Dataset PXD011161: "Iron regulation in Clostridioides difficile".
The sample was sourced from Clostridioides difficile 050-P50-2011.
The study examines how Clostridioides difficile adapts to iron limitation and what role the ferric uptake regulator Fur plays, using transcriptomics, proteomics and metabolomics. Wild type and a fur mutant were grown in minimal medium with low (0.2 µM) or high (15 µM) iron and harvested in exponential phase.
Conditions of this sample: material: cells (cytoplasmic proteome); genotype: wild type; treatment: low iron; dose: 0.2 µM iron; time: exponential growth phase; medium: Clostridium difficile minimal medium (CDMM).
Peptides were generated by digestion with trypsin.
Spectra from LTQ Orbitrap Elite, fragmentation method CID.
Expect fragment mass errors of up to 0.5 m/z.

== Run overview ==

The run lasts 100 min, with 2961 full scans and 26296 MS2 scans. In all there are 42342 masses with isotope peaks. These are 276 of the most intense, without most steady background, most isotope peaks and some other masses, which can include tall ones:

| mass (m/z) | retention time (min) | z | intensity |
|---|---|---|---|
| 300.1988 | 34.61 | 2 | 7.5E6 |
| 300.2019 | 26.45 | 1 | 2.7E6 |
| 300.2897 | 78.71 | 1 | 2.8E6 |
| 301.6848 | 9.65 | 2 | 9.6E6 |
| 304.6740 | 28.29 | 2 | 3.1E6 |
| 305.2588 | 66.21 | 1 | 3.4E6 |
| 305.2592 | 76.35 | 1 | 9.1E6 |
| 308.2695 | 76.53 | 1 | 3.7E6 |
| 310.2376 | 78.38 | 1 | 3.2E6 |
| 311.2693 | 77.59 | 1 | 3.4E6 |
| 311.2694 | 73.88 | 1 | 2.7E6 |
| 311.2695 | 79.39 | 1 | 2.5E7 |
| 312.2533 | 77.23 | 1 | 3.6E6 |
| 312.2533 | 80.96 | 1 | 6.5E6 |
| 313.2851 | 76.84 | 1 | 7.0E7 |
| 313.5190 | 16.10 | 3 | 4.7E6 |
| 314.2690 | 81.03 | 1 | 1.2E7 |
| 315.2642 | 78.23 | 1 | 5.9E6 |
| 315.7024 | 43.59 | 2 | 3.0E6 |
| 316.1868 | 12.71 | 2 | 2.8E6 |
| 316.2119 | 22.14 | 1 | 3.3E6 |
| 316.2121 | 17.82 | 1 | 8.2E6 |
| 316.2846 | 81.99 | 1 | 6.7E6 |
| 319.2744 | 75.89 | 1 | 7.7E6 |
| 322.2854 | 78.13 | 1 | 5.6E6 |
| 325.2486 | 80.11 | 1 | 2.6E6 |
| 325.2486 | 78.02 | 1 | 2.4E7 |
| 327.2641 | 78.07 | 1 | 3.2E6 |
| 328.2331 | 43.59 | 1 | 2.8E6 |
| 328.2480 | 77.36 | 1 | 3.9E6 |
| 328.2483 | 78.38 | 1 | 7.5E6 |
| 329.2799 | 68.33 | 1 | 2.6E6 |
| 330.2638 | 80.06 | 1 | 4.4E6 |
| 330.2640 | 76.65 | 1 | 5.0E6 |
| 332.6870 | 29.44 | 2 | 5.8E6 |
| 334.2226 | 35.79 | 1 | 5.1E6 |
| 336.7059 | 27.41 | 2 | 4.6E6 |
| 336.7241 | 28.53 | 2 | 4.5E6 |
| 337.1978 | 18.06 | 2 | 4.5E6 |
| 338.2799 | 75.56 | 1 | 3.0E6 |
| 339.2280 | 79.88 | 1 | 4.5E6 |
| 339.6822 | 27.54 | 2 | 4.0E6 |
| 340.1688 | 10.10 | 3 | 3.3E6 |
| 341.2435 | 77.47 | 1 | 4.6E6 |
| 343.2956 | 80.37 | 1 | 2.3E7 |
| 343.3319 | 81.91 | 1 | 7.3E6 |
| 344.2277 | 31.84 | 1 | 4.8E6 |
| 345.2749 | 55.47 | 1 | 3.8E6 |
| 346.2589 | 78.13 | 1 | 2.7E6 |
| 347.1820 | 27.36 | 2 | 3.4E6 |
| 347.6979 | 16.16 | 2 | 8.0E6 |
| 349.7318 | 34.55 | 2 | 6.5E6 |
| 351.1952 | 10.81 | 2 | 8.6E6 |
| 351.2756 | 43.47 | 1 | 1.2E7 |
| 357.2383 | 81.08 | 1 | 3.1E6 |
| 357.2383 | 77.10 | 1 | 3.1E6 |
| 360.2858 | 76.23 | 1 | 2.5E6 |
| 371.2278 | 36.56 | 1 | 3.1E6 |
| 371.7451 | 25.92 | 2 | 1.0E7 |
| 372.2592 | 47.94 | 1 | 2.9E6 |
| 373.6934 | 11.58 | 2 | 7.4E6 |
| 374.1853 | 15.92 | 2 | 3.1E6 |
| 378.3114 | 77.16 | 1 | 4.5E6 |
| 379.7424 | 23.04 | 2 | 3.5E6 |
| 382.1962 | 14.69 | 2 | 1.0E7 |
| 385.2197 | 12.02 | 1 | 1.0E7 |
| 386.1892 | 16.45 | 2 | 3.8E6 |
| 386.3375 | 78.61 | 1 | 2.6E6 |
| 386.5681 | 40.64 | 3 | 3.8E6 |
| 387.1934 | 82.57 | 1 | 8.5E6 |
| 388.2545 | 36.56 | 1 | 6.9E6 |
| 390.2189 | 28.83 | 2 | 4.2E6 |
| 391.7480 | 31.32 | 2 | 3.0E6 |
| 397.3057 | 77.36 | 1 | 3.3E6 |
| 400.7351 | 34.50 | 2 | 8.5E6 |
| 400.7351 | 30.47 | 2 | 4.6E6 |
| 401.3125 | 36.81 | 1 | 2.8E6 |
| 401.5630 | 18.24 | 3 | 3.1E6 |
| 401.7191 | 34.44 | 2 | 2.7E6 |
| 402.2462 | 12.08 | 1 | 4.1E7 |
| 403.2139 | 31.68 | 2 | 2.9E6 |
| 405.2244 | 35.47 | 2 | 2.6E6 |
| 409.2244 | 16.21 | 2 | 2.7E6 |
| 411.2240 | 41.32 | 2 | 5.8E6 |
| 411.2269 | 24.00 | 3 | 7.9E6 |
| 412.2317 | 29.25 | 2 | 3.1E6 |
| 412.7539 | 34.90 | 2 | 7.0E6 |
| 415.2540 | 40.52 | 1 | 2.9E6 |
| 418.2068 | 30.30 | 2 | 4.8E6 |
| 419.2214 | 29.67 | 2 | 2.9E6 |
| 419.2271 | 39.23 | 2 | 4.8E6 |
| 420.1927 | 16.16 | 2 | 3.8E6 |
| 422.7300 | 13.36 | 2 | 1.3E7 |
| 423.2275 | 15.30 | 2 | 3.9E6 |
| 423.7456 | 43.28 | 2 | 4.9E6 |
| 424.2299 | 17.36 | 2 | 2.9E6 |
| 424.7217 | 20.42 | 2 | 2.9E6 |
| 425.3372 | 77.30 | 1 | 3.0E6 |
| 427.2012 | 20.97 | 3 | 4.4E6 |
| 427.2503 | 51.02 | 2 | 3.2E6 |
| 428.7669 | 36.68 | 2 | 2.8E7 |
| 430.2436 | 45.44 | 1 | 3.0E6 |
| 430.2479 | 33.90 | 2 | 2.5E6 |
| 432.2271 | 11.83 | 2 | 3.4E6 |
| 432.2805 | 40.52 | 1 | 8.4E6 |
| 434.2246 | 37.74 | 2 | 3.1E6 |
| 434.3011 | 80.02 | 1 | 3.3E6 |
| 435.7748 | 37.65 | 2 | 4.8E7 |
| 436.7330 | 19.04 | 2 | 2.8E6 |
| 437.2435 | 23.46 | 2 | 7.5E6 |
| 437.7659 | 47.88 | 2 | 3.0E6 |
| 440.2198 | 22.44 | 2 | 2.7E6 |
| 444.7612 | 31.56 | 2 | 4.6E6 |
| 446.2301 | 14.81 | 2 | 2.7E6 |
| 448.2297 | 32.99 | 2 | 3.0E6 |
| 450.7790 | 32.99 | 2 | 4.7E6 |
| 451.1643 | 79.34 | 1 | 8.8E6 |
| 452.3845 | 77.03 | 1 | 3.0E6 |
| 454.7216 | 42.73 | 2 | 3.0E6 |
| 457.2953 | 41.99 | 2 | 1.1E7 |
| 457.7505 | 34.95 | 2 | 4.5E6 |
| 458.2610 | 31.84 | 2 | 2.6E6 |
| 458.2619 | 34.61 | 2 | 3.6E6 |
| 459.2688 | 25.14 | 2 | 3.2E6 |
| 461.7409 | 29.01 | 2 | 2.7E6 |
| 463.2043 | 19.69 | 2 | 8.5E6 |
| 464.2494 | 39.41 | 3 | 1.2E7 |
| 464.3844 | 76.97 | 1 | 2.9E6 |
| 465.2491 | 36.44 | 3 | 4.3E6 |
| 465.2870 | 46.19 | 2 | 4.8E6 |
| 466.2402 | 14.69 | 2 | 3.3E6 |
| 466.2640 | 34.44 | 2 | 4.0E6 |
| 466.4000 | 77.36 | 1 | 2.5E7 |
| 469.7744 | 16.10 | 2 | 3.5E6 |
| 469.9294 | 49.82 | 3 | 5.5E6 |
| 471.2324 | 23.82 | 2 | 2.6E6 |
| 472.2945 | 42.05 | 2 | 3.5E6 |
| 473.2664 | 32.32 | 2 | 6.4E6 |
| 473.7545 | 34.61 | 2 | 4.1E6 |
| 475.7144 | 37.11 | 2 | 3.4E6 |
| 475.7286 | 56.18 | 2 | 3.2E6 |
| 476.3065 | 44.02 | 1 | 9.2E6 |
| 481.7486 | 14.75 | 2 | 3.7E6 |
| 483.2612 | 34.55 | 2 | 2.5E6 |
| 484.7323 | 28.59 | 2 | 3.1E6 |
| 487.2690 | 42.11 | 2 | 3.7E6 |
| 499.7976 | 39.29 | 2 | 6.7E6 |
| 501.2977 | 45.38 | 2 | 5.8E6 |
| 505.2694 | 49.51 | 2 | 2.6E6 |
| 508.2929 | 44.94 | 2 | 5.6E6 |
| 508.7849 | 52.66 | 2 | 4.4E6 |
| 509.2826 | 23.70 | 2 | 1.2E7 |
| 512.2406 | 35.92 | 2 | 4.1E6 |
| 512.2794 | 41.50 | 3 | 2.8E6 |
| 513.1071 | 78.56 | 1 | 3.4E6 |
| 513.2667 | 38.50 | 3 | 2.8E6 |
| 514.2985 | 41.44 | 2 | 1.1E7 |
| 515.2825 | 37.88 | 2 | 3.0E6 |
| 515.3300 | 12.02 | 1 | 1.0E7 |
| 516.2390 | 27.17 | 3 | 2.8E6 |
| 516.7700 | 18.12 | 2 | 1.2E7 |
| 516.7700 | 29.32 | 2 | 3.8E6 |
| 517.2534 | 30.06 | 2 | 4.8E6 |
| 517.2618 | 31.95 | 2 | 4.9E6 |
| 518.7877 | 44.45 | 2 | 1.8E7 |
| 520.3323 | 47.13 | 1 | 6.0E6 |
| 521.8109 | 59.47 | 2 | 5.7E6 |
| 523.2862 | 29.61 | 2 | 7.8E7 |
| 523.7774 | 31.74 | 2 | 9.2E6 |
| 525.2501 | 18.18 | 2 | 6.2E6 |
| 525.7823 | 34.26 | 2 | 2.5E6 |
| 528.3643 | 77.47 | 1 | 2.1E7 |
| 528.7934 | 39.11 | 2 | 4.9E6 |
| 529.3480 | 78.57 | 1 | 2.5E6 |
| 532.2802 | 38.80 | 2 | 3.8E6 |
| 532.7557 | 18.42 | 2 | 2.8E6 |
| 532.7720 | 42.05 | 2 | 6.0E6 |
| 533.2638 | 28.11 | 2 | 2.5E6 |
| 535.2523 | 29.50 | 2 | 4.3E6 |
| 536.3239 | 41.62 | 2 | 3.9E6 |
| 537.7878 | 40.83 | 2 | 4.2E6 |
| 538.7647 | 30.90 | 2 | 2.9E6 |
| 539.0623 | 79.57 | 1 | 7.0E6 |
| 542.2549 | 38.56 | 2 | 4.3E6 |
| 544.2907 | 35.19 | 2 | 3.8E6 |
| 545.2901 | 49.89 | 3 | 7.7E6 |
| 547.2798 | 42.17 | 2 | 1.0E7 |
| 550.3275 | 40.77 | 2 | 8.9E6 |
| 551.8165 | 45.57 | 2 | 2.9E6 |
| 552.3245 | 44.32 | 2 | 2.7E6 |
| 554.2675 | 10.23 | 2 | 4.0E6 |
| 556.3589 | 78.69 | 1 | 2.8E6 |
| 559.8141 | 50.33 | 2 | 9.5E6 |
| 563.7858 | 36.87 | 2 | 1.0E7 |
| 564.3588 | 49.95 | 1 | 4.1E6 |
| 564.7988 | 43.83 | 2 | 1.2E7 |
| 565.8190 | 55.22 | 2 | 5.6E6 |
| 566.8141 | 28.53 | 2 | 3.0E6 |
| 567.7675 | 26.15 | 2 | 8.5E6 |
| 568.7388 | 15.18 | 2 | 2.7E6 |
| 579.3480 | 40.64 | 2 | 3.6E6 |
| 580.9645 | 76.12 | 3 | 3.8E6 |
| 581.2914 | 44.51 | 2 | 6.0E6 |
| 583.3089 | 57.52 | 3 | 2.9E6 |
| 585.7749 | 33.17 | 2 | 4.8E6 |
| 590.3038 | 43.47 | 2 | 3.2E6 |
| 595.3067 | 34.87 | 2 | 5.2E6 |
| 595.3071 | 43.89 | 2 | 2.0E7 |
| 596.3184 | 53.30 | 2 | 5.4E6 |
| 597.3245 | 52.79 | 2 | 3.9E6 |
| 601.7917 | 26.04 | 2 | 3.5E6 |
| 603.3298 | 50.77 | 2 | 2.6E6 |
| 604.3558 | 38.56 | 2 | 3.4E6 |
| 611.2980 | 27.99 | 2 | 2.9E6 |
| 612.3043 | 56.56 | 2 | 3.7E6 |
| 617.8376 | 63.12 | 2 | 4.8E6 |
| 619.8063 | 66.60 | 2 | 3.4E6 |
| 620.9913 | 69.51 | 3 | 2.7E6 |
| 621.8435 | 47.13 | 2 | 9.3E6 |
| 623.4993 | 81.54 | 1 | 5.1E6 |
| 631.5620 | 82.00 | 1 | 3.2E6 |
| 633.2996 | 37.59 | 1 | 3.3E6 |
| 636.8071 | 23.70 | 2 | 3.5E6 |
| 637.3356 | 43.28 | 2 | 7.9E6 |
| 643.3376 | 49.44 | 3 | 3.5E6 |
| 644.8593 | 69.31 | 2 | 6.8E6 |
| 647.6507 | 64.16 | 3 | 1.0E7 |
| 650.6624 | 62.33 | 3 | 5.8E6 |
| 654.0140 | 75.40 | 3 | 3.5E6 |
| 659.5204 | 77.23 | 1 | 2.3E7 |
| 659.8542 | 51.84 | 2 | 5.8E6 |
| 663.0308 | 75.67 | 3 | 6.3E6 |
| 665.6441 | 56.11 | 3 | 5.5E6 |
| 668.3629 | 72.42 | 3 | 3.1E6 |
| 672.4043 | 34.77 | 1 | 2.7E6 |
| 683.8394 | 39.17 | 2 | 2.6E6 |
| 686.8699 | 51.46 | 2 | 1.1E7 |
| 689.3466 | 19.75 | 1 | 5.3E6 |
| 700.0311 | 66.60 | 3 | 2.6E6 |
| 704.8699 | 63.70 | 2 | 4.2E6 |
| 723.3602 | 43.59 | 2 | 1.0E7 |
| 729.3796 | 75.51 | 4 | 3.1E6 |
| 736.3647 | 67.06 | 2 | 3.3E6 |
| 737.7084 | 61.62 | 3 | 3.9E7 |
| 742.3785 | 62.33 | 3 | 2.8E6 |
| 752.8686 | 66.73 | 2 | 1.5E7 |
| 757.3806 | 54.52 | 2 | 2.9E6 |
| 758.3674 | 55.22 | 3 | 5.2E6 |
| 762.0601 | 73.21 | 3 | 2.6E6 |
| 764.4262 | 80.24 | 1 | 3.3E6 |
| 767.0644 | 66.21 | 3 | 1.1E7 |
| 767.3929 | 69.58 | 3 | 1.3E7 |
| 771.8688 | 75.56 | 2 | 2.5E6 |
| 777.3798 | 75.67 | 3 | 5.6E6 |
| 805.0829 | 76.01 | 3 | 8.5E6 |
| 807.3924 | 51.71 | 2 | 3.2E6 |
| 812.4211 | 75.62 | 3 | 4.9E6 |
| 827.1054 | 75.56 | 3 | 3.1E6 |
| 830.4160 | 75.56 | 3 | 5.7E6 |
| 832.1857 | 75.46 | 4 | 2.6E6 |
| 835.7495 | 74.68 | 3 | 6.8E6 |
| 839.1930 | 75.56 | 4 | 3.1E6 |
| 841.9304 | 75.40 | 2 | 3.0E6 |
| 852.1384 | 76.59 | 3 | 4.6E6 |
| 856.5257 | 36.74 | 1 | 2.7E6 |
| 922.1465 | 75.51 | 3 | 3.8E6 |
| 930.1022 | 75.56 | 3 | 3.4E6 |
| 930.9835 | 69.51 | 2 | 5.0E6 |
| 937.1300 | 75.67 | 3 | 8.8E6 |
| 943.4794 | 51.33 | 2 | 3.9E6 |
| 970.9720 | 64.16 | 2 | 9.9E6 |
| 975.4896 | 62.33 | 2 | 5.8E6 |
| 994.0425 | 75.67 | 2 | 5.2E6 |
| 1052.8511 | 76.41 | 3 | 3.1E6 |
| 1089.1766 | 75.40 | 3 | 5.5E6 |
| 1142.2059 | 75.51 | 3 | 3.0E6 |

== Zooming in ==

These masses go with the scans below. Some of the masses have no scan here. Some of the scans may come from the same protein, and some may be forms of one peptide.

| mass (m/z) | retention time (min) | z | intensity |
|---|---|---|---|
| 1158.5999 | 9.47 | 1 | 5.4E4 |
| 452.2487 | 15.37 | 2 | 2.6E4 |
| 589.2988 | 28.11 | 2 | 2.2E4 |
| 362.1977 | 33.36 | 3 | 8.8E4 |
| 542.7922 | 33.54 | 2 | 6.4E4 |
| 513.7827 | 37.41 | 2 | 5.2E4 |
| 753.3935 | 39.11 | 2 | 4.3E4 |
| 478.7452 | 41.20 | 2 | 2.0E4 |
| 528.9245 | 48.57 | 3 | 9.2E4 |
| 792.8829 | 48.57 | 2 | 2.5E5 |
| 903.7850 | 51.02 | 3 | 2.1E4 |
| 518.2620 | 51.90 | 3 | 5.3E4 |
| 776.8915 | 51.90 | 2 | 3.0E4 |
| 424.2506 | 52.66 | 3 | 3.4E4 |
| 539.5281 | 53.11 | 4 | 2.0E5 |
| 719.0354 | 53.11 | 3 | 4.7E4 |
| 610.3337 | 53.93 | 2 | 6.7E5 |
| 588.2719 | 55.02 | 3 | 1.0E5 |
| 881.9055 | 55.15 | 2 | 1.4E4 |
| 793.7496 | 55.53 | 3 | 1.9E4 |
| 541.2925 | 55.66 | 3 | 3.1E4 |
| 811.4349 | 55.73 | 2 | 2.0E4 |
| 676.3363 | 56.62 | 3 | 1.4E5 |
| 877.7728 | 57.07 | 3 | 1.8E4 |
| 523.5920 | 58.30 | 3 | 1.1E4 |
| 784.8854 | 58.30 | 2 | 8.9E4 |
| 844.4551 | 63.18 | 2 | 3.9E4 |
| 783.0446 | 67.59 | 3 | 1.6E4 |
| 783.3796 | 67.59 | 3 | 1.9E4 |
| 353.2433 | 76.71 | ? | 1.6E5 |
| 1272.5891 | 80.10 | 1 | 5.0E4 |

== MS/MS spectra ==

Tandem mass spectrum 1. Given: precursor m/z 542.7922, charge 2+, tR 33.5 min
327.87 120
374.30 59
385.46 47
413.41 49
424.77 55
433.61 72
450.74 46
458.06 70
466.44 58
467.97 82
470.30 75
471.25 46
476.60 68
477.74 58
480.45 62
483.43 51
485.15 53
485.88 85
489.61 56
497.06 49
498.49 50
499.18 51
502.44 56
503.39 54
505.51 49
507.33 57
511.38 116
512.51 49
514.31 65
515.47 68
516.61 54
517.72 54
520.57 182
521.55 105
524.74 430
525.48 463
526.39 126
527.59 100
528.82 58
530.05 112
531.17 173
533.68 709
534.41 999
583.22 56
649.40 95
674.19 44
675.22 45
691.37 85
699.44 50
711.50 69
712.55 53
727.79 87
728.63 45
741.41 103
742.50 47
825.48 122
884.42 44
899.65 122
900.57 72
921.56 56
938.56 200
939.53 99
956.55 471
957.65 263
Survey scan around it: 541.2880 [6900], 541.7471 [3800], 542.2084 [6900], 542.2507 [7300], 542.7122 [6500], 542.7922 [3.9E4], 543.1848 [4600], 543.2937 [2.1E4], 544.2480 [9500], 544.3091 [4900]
Identified fragments: y3 at 374.30; y4 at 502.44; prec-18^2 at 533.68; y5 at 649.40; b6 at 711.50; b7 at 825.48; y7 at 899.65; y7 13C at 900.57; b8-17 at 921.56; b8 at 938.56; y8 at 956.55; y8 13C at 957.65
Suggested sequence: KGSYFQNLK
Assignment confidence: 0.99

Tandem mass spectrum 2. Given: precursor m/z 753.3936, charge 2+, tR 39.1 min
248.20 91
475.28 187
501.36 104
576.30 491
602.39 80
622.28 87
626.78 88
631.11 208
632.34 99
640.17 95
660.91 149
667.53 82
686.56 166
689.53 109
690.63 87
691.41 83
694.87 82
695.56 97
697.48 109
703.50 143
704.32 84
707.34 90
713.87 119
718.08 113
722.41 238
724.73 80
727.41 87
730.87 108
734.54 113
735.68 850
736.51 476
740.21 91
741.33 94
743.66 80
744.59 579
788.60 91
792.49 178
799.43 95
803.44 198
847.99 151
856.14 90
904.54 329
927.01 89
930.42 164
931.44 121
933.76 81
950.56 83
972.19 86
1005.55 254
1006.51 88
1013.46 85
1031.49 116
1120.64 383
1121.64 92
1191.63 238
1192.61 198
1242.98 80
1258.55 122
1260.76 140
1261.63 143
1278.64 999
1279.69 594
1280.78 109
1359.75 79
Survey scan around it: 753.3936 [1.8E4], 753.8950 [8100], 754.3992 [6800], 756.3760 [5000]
Identified fragments: y2 at 248.20; y4 at 475.28; b5 at 501.36; y5 at 576.30; b6 at 602.39; y6 at 689.53; prec-18^2 at 744.59; b8-18 at 799.43; y7 at 803.44; y8 at 904.54; b9 at 930.42; b9 13C at 931.44; y9 at 1005.55; y9 13C at 1006.51; b10-18 at 1013.46; b10 at 1031.49; y10 at 1120.64; y10 13C at 1121.64; y11 at 1191.63; y11 13C at 1192.61; b12 at 1258.55; y12-17 at 1261.63; y12 at 1278.64; y12 13C at 1279.69; b13 at 1359.75
Suggested sequence: VQSADTTNITNITK
Assignment confidence: 0.99

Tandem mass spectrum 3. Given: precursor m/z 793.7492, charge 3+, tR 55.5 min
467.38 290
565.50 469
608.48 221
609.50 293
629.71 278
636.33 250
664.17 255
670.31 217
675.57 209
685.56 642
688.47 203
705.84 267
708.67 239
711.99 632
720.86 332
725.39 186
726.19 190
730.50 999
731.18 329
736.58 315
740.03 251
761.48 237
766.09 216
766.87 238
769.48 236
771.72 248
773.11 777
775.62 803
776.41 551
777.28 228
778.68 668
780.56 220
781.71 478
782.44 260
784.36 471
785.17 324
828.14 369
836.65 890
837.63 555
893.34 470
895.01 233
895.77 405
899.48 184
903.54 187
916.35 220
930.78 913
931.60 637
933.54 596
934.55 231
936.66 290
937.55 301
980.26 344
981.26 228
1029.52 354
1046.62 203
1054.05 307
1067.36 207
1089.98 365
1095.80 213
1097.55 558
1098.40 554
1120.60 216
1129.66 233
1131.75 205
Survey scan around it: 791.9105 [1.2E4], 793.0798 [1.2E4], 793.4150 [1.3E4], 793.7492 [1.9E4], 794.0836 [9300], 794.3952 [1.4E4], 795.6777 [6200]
Identified fragments: y9^2 at 467.38; y11^2 at 565.50; y12^2 at 629.71; y6 at 636.33; b15^2 at 771.72; y8 at 836.65; y17^2 at 895.01; y9-17 at 916.35; y18^2 at 930.78; y9 at 933.54; y9 13C at 934.55; y19^2 at 980.26; y21^2 at 1097.55; b11 at 1120.60; y11 at 1129.66
Suggested sequence: ALSFVADSTDIKPVPTVSNSNSK selected as M+2
Assignment confidence: 0.99

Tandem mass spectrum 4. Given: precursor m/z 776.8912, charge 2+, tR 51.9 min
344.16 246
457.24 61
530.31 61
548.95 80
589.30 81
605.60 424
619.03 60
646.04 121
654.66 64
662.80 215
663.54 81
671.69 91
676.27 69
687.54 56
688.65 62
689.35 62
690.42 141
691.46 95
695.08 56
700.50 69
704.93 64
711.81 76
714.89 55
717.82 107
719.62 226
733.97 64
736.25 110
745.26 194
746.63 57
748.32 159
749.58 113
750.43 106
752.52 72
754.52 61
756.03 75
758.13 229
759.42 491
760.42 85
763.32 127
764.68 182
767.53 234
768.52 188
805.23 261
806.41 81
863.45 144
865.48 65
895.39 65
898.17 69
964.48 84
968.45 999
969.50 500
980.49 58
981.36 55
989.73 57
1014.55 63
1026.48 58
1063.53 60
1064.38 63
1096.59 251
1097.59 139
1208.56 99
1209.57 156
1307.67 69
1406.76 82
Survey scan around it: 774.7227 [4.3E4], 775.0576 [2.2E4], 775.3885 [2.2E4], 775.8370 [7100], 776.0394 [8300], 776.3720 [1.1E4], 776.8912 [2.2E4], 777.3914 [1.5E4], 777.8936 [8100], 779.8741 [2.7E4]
Identified fragments: b3 at 344.16; b4 at 457.24; y9^2 at 548.95; y5 at 589.30; y10^2 at 605.60; y11^2 at 662.80; y6 at 690.42; y12^2 at 719.62; b6 at 748.32; b7 at 863.45; b8 at 964.48; y8 at 968.45; y8 13C at 969.50; y9 at 1096.59; y9 13C at 1097.59; b10 at 1208.56; y10 at 1209.57; b12 at 1406.76
Suggested sequence: DIDLKYDTEDVVK
Assignment confidence: 0.99

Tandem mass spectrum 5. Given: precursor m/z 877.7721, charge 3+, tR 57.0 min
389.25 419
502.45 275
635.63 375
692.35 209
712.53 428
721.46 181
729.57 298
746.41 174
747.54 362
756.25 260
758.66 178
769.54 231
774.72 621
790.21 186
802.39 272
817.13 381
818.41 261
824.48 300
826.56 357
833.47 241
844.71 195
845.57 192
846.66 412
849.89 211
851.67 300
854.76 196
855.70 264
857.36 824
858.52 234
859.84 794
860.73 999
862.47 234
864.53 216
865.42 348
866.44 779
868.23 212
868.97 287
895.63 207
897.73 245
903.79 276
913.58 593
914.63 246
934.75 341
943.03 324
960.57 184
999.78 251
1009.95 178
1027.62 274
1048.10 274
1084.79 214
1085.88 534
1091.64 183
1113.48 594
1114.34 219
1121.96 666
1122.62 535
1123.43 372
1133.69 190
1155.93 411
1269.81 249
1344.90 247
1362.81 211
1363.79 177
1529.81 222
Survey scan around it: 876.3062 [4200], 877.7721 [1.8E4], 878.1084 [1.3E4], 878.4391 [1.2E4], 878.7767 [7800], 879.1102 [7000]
Identified fragments: y3 at 389.25; y4 at 502.45; y13^2 at 635.63; y14^2 at 692.35; y6 at 712.53; b7 at 747.54; y7 at 769.54; b15^2 at 774.72; y8 at 826.56; b17^2 at 859.84; b18^2 at 903.79; y9 at 913.58; y9 13C at 914.63; y19^2 at 943.03; b20^2 at 960.57; y20^2 at 999.78; y10 at 1027.62; y22^2 or y11 at 1084.79; b10 at 1091.64; b23^2 at 1121.96; y13 at 1269.81; b13 at 1362.81; b13 13C at 1363.79; b15-18 at 1529.81
Suggested sequence: TNM[Oxidation]TGLLQTDASINAGNSGGPLLNQK
Assignment confidence: 0.99

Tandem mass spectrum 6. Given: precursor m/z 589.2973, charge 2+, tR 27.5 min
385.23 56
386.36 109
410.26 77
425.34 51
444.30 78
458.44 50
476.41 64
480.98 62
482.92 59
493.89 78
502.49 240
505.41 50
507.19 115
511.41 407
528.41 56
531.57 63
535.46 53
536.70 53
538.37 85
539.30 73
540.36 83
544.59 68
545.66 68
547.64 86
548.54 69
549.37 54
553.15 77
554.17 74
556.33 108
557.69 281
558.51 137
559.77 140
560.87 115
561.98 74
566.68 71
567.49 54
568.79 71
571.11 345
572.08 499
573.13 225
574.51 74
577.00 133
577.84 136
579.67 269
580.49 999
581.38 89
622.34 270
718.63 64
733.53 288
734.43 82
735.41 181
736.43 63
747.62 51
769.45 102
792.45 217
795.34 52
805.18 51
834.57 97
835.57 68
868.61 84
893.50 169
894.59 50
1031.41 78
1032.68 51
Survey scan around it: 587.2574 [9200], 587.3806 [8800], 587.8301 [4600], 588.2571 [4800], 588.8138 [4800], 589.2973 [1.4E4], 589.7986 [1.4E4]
Identified fragments: b4 at 386.36; b5-18 at 425.34; y9-18^2 at 502.49; y4 at 507.19; y9^2 at 511.41; b6-18 at 538.37; b6 at 556.33; prec-18^2 at 580.49; y5 at 622.34; y6 at 735.41; y6 13C at 736.43; y7 at 792.45; y8 at 893.50; y8 13C at 894.59
Suggested sequence: GVQTGIDNM[Oxidation]VK
Assignment confidence: 0.99

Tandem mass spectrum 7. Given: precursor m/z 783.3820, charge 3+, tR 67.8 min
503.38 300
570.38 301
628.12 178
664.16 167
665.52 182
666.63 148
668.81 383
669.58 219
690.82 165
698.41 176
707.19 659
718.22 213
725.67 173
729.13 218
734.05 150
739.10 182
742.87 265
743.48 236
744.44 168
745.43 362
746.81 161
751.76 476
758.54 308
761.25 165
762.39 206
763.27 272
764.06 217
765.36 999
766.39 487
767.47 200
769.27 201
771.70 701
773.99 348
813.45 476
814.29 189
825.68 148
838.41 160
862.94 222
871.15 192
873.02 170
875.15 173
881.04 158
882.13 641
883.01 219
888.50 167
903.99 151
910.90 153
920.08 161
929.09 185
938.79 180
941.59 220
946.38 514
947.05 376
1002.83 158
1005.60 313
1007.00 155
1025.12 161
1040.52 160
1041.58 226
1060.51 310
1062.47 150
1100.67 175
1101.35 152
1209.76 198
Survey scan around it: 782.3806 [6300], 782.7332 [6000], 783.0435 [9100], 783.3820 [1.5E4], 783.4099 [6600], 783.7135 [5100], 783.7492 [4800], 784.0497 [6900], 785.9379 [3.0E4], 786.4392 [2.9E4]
Identified fragments: y10^2 at 570.38; y11^2 at 628.12; y17^3 at 668.81; y6 at 698.41; y18^3 at 707.19; y13^2 at 742.87; y7 at 813.45; y7 13C at 814.29; b14^2 at 825.68; y15^2 at 882.13; y8 at 941.59; y16^2 at 946.38; y17^2 at 1002.83; b17^2 at 1007.00; y9 at 1040.52; b19^2 at 1101.35
Suggested sequence: DIDLKYDTEDVVKDAYESTK selected as M+1
Assignment confidence: 0.99

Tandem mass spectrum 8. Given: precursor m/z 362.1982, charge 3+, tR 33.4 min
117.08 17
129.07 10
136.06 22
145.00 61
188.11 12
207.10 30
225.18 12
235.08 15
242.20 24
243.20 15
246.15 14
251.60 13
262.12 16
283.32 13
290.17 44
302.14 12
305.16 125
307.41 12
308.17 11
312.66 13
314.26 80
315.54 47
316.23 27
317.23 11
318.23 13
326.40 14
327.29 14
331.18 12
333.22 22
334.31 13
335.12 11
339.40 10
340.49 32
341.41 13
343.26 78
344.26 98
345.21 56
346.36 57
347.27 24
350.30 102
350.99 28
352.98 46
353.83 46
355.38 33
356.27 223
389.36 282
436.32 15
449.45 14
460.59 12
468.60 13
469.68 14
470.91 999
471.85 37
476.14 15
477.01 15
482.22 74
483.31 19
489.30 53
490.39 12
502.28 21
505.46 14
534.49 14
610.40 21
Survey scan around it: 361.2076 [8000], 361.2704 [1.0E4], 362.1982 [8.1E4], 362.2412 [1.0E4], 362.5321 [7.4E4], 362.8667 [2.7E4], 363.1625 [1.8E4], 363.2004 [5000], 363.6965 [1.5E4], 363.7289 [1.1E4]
Identified fragments: immonium Y at 136.06; b2 at 145.00; b3-18 at 290.17; y7^3 at 314.26; prec-18^3 at 356.27; y6^2 at 389.36; y7^2 at 470.91; y4 at 502.28
Suggested sequence: GSYFQNLKK
Assignment confidence: 0.75

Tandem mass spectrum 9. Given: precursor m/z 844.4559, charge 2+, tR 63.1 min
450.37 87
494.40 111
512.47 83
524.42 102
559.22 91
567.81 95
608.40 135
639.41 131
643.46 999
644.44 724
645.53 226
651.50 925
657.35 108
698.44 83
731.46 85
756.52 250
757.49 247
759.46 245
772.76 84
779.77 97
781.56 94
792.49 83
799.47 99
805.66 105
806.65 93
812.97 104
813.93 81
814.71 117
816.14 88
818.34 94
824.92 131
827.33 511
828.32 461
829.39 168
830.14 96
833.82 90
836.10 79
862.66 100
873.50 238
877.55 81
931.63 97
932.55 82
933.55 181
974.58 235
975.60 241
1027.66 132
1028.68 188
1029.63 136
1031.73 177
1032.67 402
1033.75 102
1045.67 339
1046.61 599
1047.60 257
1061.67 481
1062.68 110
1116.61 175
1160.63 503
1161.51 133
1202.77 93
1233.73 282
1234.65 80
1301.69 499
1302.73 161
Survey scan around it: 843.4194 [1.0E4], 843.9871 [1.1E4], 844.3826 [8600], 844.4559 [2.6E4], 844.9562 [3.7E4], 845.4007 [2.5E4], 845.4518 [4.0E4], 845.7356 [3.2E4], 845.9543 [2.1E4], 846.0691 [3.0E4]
Identified fragments: b7-18 at 639.41; y6 at 643.46; b7 at 657.35; y7 at 756.52; y8 at 827.33; y9 at 974.58; b11-18 at 1027.66; y10 at 1031.73; b11 at 1045.67
Suggested sequence: ASQAEGLGFAIPINTAK
Assignment confidence: 0.90

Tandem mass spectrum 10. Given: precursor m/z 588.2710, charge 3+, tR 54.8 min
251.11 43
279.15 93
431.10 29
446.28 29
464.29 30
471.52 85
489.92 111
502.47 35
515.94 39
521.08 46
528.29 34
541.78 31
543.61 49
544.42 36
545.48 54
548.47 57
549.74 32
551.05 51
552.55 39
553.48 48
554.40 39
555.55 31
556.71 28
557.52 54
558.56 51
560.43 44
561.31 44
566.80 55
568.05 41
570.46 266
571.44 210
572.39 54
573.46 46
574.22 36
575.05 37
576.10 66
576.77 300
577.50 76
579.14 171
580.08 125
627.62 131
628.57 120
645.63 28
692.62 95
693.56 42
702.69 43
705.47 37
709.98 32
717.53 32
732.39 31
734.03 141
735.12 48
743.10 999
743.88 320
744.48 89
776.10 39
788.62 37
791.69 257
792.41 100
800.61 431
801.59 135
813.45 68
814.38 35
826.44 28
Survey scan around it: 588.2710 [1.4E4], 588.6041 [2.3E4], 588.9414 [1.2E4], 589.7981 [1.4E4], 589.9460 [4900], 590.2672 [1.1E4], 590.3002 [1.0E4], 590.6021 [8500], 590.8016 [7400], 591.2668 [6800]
Identified fragments: b2 at 279.15; y4 at 464.29; y8^2 at 471.52; y10^2 at 570.46; y12^2 at 692.62; y13-18^2 at 734.03; y13^2 at 743.10; y14^2 at 800.61; y7 at 813.45; y7 13C at 814.38
Suggested sequence: YDTEDVVKDAYESTK
Assignment confidence: 0.99

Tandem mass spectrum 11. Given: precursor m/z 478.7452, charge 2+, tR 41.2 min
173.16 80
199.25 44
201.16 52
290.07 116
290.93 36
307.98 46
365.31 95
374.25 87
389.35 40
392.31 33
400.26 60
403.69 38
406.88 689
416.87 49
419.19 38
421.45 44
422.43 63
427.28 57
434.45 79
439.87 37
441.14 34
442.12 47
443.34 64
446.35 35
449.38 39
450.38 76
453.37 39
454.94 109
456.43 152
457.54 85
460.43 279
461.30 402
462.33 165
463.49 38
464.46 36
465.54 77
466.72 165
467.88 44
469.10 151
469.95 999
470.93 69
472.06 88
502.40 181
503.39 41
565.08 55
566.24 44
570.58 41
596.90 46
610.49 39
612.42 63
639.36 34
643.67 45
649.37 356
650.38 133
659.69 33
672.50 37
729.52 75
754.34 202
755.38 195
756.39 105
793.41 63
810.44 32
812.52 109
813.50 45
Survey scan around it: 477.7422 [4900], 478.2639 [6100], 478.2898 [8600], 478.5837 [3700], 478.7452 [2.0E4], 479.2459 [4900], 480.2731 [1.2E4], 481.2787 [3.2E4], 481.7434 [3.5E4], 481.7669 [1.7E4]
Relative to scan 1, the neutral mass is about 128.09 Da lighter. Recurring here: that scan's y3, y4 and y5. Shifted by that mass: that scan's b8 to 810.44 (b7 here).
Identified fragments: b3-18 at 290.07; y3 at 374.25; y6^2 at 406.88; prec-18^2 at 469.95; y4 at 502.40; y4 13C at 503.39; y5 at 649.37; y5 13C at 650.38; b7-17 at 793.41; b7 at 810.44; y6 at 812.52; y6 13C at 813.50
Suggested sequence: GSYFQNLK
Assignment confidence: 0.99

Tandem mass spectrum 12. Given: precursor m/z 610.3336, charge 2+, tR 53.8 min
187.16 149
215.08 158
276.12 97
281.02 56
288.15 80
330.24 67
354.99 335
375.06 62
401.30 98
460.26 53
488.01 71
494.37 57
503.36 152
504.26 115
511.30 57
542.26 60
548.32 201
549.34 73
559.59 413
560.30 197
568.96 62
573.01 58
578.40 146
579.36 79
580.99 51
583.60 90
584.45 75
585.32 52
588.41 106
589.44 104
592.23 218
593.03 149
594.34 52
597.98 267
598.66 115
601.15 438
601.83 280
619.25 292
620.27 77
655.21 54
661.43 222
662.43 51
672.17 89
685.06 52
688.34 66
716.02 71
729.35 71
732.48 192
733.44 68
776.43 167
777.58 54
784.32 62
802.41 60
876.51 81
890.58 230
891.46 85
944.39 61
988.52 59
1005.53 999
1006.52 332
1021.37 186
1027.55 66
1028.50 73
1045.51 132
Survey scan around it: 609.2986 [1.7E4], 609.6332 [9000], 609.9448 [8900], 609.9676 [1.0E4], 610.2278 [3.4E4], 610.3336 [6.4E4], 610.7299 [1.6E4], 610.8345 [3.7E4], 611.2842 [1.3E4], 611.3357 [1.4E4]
Identified fragments: a2 at 187.16; b2 at 215.08; y2 at 288.15; y4 at 460.26; y9^2 at 503.36; y10^2 at 559.59; prec-18^2 at 601.15; y6 at 688.34; y8 at 876.51; y9-17 at 988.52; y9 at 1005.53; y9 13C at 1006.52; b10-18 at 1027.55; b10 at 1045.51
Suggested sequence: TIESTVETAIR
Assignment confidence: 0.80

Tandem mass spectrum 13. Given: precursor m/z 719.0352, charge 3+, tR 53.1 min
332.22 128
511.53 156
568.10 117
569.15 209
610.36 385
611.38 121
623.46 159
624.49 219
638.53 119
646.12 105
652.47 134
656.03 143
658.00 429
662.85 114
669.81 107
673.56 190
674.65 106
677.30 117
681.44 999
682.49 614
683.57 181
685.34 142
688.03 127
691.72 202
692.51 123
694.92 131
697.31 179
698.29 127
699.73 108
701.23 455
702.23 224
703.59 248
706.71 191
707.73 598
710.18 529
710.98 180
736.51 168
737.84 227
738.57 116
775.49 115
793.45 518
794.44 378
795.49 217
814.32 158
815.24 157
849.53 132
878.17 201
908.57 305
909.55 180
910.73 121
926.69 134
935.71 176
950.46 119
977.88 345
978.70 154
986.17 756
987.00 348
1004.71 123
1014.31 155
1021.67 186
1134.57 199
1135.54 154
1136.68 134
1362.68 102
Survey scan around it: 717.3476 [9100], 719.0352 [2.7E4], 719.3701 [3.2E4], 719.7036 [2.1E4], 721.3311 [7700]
Identified fragments: y3 at 332.22; y9^2 at 511.53; b10^2 at 568.10; y10^2 at 569.15; y5 at 610.36; y5 13C at 611.38; b11^2 or y11-18^2 at 624.49; y17^3 at 658.00; y6 at 681.44; b13^2 at 737.84; b7-18 at 775.49; b7 at 793.45; y7 at 794.44; y7 13C at 795.49; y15^2 at 878.17; y8 at 908.57; y8 13C at 909.55; y16-18^2 at 926.69; y16^2 at 935.71; y17^2 at 986.17; y9 at 1021.67; b10 at 1134.57; b10 13C at 1135.54; y12 at 1362.68
Suggested sequence: AITDKYTPEDLNLAYDGKK
Assignment confidence: 0.99

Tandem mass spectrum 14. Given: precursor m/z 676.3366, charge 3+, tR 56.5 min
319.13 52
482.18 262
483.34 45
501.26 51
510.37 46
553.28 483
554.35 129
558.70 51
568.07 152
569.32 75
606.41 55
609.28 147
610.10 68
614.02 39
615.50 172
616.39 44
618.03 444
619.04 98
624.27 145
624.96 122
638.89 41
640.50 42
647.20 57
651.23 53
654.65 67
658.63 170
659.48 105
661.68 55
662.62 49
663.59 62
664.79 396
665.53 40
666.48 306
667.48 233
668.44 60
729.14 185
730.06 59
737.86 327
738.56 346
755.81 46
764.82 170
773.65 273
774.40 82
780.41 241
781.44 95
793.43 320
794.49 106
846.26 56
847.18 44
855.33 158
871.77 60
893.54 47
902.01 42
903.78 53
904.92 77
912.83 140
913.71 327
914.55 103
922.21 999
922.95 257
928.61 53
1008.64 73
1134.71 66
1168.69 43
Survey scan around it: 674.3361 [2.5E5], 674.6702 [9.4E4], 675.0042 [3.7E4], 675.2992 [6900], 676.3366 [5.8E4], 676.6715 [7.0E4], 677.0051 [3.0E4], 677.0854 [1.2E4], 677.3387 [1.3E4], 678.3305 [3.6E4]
Relative to scan 13, the neutral mass is about 128.10 Da lighter. Recurring here: scan 13's b7, b10^2 and b13^2. Shifted by that mass: scan 13's y5 to 482.18 (y4 here), y6 to 553.28 (y5 here), y7 to 666.48 (y6 here), y8 to 780.41 (y7 here), y9 to 893.54 (y8 here).
Identified fragments: y3 at 319.13; y4 at 482.18; y4 13C at 483.34; b9^2 at 510.37; y5 at 553.28; y5 13C at 554.35; b10^2 at 568.07; y10^2 at 569.32; b11-18^2 at 615.50; y11^2 at 618.03; b11^2 at 624.27; y6 at 666.48; b13^2 at 737.86; b14^2 at 773.65; y7 at 780.41; y7 13C at 781.44; b7 at 793.43; b7 13C at 794.49; b15^2 at 855.33; y8 at 893.54; b16^2 or y16-18^2 at 912.83; y16^2 at 922.21; y9 at 1008.64
Suggested sequence: AITDKYTPEDLNLAYDGK
Assignment confidence: 0.99

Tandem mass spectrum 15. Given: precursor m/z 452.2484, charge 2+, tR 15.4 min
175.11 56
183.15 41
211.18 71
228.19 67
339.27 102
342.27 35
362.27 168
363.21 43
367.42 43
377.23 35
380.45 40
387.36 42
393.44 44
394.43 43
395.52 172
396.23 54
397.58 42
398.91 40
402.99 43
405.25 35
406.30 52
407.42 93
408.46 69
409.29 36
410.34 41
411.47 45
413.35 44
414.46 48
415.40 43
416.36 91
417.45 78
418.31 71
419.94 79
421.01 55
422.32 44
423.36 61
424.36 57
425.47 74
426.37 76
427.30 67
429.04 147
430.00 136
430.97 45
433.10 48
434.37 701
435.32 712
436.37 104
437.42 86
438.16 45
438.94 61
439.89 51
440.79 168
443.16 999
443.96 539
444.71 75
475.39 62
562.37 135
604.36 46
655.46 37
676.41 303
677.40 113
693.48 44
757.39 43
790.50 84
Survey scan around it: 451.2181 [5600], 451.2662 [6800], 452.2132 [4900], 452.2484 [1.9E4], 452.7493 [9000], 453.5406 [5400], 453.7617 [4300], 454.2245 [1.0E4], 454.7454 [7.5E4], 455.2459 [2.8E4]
Identified fragments: b2-17 at 211.18; b2 at 228.19; b3 at 342.27; y3 at 362.27; y3 13C at 363.21; prec-18^2 at 443.16; y4 at 475.39; y5 at 562.37; y6 at 676.41; y6 13C at 677.40; b7 at 757.39; y7 at 790.50
Suggested sequence: LNNSISQK
Assignment confidence: 0.99

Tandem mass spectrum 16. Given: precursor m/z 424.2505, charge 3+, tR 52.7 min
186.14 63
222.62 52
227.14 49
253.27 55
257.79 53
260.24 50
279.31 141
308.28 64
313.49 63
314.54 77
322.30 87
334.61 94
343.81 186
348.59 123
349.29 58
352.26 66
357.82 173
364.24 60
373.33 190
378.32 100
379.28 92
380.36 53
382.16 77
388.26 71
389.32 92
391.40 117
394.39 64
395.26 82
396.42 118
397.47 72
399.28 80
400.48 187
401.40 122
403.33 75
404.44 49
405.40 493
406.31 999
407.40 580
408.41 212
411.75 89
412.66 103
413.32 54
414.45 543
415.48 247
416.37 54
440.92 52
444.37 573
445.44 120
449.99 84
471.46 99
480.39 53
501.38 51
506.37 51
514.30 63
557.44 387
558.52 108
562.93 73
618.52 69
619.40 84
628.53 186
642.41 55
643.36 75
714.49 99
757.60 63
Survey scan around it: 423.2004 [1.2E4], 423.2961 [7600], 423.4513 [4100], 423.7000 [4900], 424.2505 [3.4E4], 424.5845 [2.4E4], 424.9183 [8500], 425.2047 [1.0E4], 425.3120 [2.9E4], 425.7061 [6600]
Identified fragments: b2 at 186.14; y2 at 260.24; y5^2 at 279.31; b6^2 at 322.30; b7^2 at 357.82; y3 at 373.33; b4 at 399.28; y11^3 or b8-18^2 at 405.40; b8^2 at 414.45; y4 at 444.37; y4 13C at 445.44; b9^2 at 449.99; b10^2 at 506.37; b5 at 514.30; y5 at 557.44; y5 13C at 558.52; b11^2 at 562.93; y6 at 628.53; b6 at 643.36; b7 at 714.49; y7 at 757.60
Suggested sequence: GKNVDEALAILK
Assignment confidence: 0.99

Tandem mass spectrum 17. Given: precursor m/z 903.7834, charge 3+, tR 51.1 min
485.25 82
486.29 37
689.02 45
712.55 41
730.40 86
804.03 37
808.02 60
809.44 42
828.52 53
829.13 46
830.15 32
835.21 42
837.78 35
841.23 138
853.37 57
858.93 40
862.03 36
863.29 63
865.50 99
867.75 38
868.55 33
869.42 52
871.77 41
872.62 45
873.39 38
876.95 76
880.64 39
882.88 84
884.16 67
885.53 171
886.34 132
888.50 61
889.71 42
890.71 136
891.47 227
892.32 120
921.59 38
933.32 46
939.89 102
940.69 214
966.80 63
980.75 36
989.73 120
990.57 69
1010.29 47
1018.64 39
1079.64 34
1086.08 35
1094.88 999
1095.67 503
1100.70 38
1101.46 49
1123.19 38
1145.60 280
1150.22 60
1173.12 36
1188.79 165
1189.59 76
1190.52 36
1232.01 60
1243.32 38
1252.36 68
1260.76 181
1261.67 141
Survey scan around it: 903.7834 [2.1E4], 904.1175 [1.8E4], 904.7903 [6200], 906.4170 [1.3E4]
Identified fragments: b18-18^2 at 885.53; y16^2 at 890.71; y8 at 921.59; y17^2 at 939.89; y18^2 at 989.73; y20^2 at 1094.88; y22^2 at 1188.79; y24^2 at 1260.76
Suggested sequence: STGSSTPIVVNDDGKSQNIYQAVAEK selected as M+1
Assignment confidence: 0.60
Runners-up: STGSSTPIVVN[Deamidated]DDGKSQNIYQAVAEK, 0.10
Deamidation and a 13C precursor both add about 1 Da.

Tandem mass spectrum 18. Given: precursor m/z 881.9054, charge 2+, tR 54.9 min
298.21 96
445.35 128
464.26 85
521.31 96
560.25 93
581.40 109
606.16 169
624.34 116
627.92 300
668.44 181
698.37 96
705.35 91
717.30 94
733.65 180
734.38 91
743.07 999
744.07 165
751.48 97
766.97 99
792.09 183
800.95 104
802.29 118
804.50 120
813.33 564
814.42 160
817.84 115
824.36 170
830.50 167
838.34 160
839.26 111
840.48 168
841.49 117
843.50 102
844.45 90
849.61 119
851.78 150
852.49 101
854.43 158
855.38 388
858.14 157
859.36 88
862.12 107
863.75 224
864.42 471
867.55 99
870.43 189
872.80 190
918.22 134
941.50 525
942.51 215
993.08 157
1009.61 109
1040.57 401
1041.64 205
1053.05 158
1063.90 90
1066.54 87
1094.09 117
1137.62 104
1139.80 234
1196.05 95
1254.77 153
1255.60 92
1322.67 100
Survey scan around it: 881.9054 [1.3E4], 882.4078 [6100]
Same neutral mass as scan 10, at another charge and at about the same time. The peaks in common include that scan's y4, y7 and y13^2.
Identified fragments: y4 at 464.26; b5-18 at 606.16; b5 at 624.34; y11^2 at 627.92; y6 at 698.37; b6-18 at 705.35; y13^2 at 743.07; b7-18 at 804.50; y7 at 813.33; y7 13C at 814.42; prec-18^2 at 872.80; y8 at 941.50; y8 13C at 942.51; y9 at 1040.57; y9 13C at 1041.64; y10 at 1139.80; y11 at 1254.77; y11 13C at 1255.60
Suggested sequence: YDTEDVVKDAYESTK
Assignment confidence: 0.99

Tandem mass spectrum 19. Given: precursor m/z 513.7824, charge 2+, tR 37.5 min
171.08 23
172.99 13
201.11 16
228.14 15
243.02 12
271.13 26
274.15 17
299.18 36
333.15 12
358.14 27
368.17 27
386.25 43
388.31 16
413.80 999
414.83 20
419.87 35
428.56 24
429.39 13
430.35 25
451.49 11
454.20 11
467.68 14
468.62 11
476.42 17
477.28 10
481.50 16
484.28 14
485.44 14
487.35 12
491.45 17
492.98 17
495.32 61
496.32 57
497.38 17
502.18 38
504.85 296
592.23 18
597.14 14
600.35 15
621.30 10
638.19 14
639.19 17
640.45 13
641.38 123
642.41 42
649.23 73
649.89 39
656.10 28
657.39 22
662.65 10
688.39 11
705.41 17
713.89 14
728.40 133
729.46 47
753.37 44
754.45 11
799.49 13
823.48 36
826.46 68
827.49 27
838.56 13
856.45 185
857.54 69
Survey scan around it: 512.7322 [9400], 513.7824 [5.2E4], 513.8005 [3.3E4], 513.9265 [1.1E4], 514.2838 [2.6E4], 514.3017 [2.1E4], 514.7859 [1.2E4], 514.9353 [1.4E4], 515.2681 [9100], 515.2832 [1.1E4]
Identified fragments: nothing assigned
Suggested sequence: no peptide assigned

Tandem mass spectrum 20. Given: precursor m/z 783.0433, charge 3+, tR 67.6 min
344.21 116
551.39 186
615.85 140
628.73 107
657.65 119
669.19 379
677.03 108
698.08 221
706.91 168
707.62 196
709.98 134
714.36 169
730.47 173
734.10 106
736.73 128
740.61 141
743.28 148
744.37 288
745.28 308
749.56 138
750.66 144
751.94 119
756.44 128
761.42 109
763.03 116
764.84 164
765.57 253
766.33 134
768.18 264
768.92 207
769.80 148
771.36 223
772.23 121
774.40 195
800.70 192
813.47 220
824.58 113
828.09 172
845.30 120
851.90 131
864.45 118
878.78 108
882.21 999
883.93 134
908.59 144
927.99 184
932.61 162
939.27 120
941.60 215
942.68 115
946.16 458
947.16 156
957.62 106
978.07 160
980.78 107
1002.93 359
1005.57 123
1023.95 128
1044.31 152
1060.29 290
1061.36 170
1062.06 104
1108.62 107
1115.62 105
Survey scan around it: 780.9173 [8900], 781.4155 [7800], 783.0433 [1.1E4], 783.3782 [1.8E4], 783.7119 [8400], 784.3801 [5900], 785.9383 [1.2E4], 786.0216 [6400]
Relative to scan 18, the neutral mass is about 584.31 Da heavier. The peaks in common include scan 18's y7, y8 and y13^2.
Identified fragments: b3 at 344.21; b6-18 at 730.47; y13^2 at 743.28; b13^2 at 768.18; y14^2 at 800.70; y7 at 813.47; y15^2 at 882.21; y8 at 941.60; y16^2 at 946.16; y17^2 at 1002.93; y18^2 at 1060.29
Suggested sequence: DIDLKYDTEDVVKDAYESTK
Assignment confidence: 0.99

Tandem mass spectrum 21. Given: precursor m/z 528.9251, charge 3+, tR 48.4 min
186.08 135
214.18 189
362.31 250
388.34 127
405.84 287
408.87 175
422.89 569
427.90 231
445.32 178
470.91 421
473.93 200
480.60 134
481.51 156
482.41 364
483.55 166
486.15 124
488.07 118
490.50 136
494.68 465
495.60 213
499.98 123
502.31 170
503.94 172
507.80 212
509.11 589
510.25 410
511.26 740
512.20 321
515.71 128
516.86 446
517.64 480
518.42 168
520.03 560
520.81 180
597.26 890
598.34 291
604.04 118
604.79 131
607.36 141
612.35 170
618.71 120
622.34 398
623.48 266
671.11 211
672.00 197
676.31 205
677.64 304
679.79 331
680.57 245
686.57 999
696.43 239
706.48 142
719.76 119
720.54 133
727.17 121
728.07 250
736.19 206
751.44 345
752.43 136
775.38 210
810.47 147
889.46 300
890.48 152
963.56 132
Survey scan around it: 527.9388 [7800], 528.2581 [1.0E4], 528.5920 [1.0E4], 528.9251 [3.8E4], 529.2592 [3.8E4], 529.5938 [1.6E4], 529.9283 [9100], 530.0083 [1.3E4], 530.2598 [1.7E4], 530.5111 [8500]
Identified fragments: a2 at 186.08; b2 at 214.18; b7^2 at 388.34; y7^2 at 405.84; b8^2 at 445.32; b9^2 at 494.68; y5 at 597.26; y5 13C at 598.34; y11^2 at 604.79; b6 at 676.31; y12^2 at 686.57; y6 at 696.43; b13^2 at 719.76; y13^2 at 736.19; b7 at 775.38; y7 at 810.47; b8 at 889.46; b8 13C at 890.48
Suggested sequence: NVYIEGVNVSDM[Oxidation]TK
Assignment confidence: 0.99

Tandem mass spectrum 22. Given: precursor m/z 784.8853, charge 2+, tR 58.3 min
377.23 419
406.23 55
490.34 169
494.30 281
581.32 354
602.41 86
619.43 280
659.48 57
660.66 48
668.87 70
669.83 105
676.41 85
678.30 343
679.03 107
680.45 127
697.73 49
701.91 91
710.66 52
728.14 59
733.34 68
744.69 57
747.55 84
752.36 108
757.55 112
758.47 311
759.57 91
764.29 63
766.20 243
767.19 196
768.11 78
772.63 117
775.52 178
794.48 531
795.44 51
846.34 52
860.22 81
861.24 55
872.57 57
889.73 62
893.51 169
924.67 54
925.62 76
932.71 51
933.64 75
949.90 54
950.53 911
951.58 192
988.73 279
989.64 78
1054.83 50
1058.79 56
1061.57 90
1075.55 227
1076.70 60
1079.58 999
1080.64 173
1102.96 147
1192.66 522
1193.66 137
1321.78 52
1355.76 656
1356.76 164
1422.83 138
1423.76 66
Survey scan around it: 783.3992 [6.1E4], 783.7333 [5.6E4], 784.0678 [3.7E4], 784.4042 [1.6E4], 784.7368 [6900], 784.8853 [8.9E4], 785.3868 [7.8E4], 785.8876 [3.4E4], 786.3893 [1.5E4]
Compared with scan 21, the neutral mass is about 16.00 Da lighter. Recurring here: scan 21's b6 and b7. Moved by the same mass, divided by the ion's charge: that scan's y5 to 581.32, y6 to 680.45, y7 to 794.48, y12^2 to 678.30, y13^2 to 728.14.
Identified fragments: b3 at 377.23; b4 at 490.34; y4 at 494.30; y5 at 581.32; b5-17 at 602.41; b5 at 619.43; b6-17 at 659.48; b6 at 676.41; y12^2 at 678.30; y6 at 680.45; y13^2 at 728.14; b7-18 at 757.55; b7-17 at 758.47; b7-17 13C at 759.57; b7 at 775.52; y7 at 794.48; y7 13C at 795.44; b8-17 at 872.57; y8 at 893.51; y9-17 at 933.64; y9 at 950.53; y9 13C at 951.58; y10-18 at 1061.57; b10 at 1075.55; b10 13C at 1076.70; y10 at 1079.58; y10 13C at 1080.64; y11 at 1192.66; y11 13C at 1193.66; b12 at 1321.78; y12 at 1355.76; y12 13C at 1356.76; b13 at 1422.83; b13 13C at 1423.76
Suggested sequence: NVYIEGVNVSDMTK
Assignment confidence: 0.99

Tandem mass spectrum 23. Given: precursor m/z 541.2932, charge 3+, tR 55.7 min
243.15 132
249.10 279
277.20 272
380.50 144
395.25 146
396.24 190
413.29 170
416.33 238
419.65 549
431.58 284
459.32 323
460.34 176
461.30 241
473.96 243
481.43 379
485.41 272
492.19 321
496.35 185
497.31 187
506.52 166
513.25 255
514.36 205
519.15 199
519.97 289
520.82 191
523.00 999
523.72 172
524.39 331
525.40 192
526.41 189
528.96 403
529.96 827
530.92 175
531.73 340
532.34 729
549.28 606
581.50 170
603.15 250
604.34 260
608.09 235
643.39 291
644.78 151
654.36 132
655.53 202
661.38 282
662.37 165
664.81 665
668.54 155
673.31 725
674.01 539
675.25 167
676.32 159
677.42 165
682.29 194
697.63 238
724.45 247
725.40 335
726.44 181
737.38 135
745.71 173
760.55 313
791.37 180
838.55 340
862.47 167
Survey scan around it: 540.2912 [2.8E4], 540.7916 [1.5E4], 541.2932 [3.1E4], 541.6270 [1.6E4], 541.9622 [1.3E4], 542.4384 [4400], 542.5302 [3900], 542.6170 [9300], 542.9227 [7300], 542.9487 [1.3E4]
Identified fragments: b2 at 277.20; y3 at 395.25; y7^2 at 396.24; b8^2 at 416.33; b4 at 461.30; y9^2 at 481.43; y4 at 492.19; y5 at 549.28; y11^2 at 581.50; b6-18 at 643.39; b6 at 661.38; b13^2 at 664.81; y13^2 at 673.31; y6 at 677.42; b7 at 760.55; y7 at 791.37; y8 at 862.47
Suggested sequence: LYIASIVANQGPTM[Oxidation]K
Assignment confidence: 0.99

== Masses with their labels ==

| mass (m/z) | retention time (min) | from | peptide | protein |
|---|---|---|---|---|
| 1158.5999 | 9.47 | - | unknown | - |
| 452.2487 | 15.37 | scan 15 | LNNSISQK | Putative ATP synthase F0, A subunit (A0A069A7T6) |
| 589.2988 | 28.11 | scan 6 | GVQTGIDNM[Oxidation]VK | Putative ATP synthase F0, A subunit (A0A069A7T6) |
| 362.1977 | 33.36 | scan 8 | GSYFQNLKK (uncertain) | Vancomycin resistance protein, vanW family (A0AB74Q7I8), if the peptide is right |
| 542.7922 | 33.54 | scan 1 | KGSYFQNLK | Vancomycin resistance protein, vanW family (A0AB74Q7I8) |
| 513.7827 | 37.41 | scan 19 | unknown | - |
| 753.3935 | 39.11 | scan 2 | VQSADTTNITNITK | Putative ATP synthase F0, A subunit (A0A069A7T6) |
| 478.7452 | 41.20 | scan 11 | GSYFQNLK | Vancomycin resistance protein, vanW family (A0AB74Q7I8) |
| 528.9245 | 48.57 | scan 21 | NVYIEGVNVSDM[Oxidation]TK | Vancomycin resistance protein, vanW family (A0AB74Q7I8) |
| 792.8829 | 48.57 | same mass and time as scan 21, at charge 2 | NVYIEGVNVSDM[Oxidation]TK | Vancomycin resistance protein, vanW family (A0AB74Q7I8) |
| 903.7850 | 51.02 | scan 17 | STGSSTPIVVNDDGKSQNIYQAVAEK selected as M+1 (uncertain) | Serine protease, HrtA family (Q180C8), if the peptide is right |
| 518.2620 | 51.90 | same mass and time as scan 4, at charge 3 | DIDLKYDTEDVVK | Vancomycin resistance protein, vanW family (A0AB74Q7I8) |
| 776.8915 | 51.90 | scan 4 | DIDLKYDTEDVVK | Vancomycin resistance protein, vanW family (A0AB74Q7I8) |
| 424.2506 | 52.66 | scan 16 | GKNVDEALAILK | rplV |
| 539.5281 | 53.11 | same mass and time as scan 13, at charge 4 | AITDKYTPEDLNLAYDGKK | Vancomycin resistance protein, vanW family (A0AB74Q7I8) |
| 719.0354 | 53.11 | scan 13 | AITDKYTPEDLNLAYDGKK | Vancomycin resistance protein, vanW family (A0AB74Q7I8) |
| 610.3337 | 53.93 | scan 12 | TIESTVETAIR (uncertain) | Ribonucleoside-diphosphate reductase (A0AAX3H3H2), if the peptide is right |
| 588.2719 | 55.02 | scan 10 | YDTEDVVKDAYESTK | Vancomycin resistance protein, vanW family (A0AB74Q7I8) |
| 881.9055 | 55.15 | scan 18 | YDTEDVVKDAYESTK | Vancomycin resistance protein, vanW family (A0AB74Q7I8) |
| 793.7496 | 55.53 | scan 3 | ALSFVADSTDIKPVPTVSNSNSK selected as M+2 | Ribonucleoside-diphosphate reductase (A0AAX3H3H2) |
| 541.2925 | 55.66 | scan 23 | LYIASIVANQGPTM[Oxidation]K | rplV |
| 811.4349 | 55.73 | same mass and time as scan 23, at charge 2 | LYIASIVANQGPTM[Oxidation]K | rplV |
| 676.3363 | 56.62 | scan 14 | AITDKYTPEDLNLAYDGK | Vancomycin resistance protein, vanW family (A0AB74Q7I8) |
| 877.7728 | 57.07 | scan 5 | TNM[Oxidation]TGLLQTDASINAGNSGGPLLNQK | Serine protease, HrtA family (Q180C8) |
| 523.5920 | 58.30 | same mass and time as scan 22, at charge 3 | NVYIEGVNVSDMTK | Vancomycin resistance protein, vanW family (A0AB74Q7I8) |
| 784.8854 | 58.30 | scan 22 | NVYIEGVNVSDMTK | Vancomycin resistance protein, vanW family (A0AB74Q7I8) |
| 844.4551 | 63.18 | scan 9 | ASQAEGLGFAIPINTAK | Serine protease, HrtA family (Q180C8) |
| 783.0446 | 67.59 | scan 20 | DIDLKYDTEDVVKDAYESTK | Vancomycin resistance protein, vanW family (A0AB74Q7I8) |
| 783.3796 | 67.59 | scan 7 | DIDLKYDTEDVVKDAYESTK selected as M+1 | Vancomycin resistance protein, vanW family (A0AB74Q7I8) |
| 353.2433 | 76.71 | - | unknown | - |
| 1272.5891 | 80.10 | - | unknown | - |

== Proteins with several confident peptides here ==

- Scans 1, 4, 7, 10, 11, 13, 14, 18, 20, 21 and 22: 8 peptides of Vancomycin resistance protein, vanW family (SAMEA1402399_00604, A0AB74Q7I8). These scans cover residues 50-63, 69-87 and 94-122 of its 419 residues. Scan 8 may belong here too.
- Scans 2, 6 and 15: 3 peptides of Putative ATP synthase F0, A subunit (BN1096_560300, A0A069A7T6). These scans cover residues 514-527, 576-586 and 735-742 of its 834 residues.
- Scans 5 and 9: 2 peptides of Serine protease, HrtA family (CD630_32840, Q180C8). These scans cover residues 200-225 and 236-252 of its 359 residues. Scan 17 may belong here too.
- Scans 16 and 23: 2 peptides of Large ribosomal subunit protein uL22 (rplV, Q18CG1). These scans cover residues 26-37 and 69-83 of its 111 residues.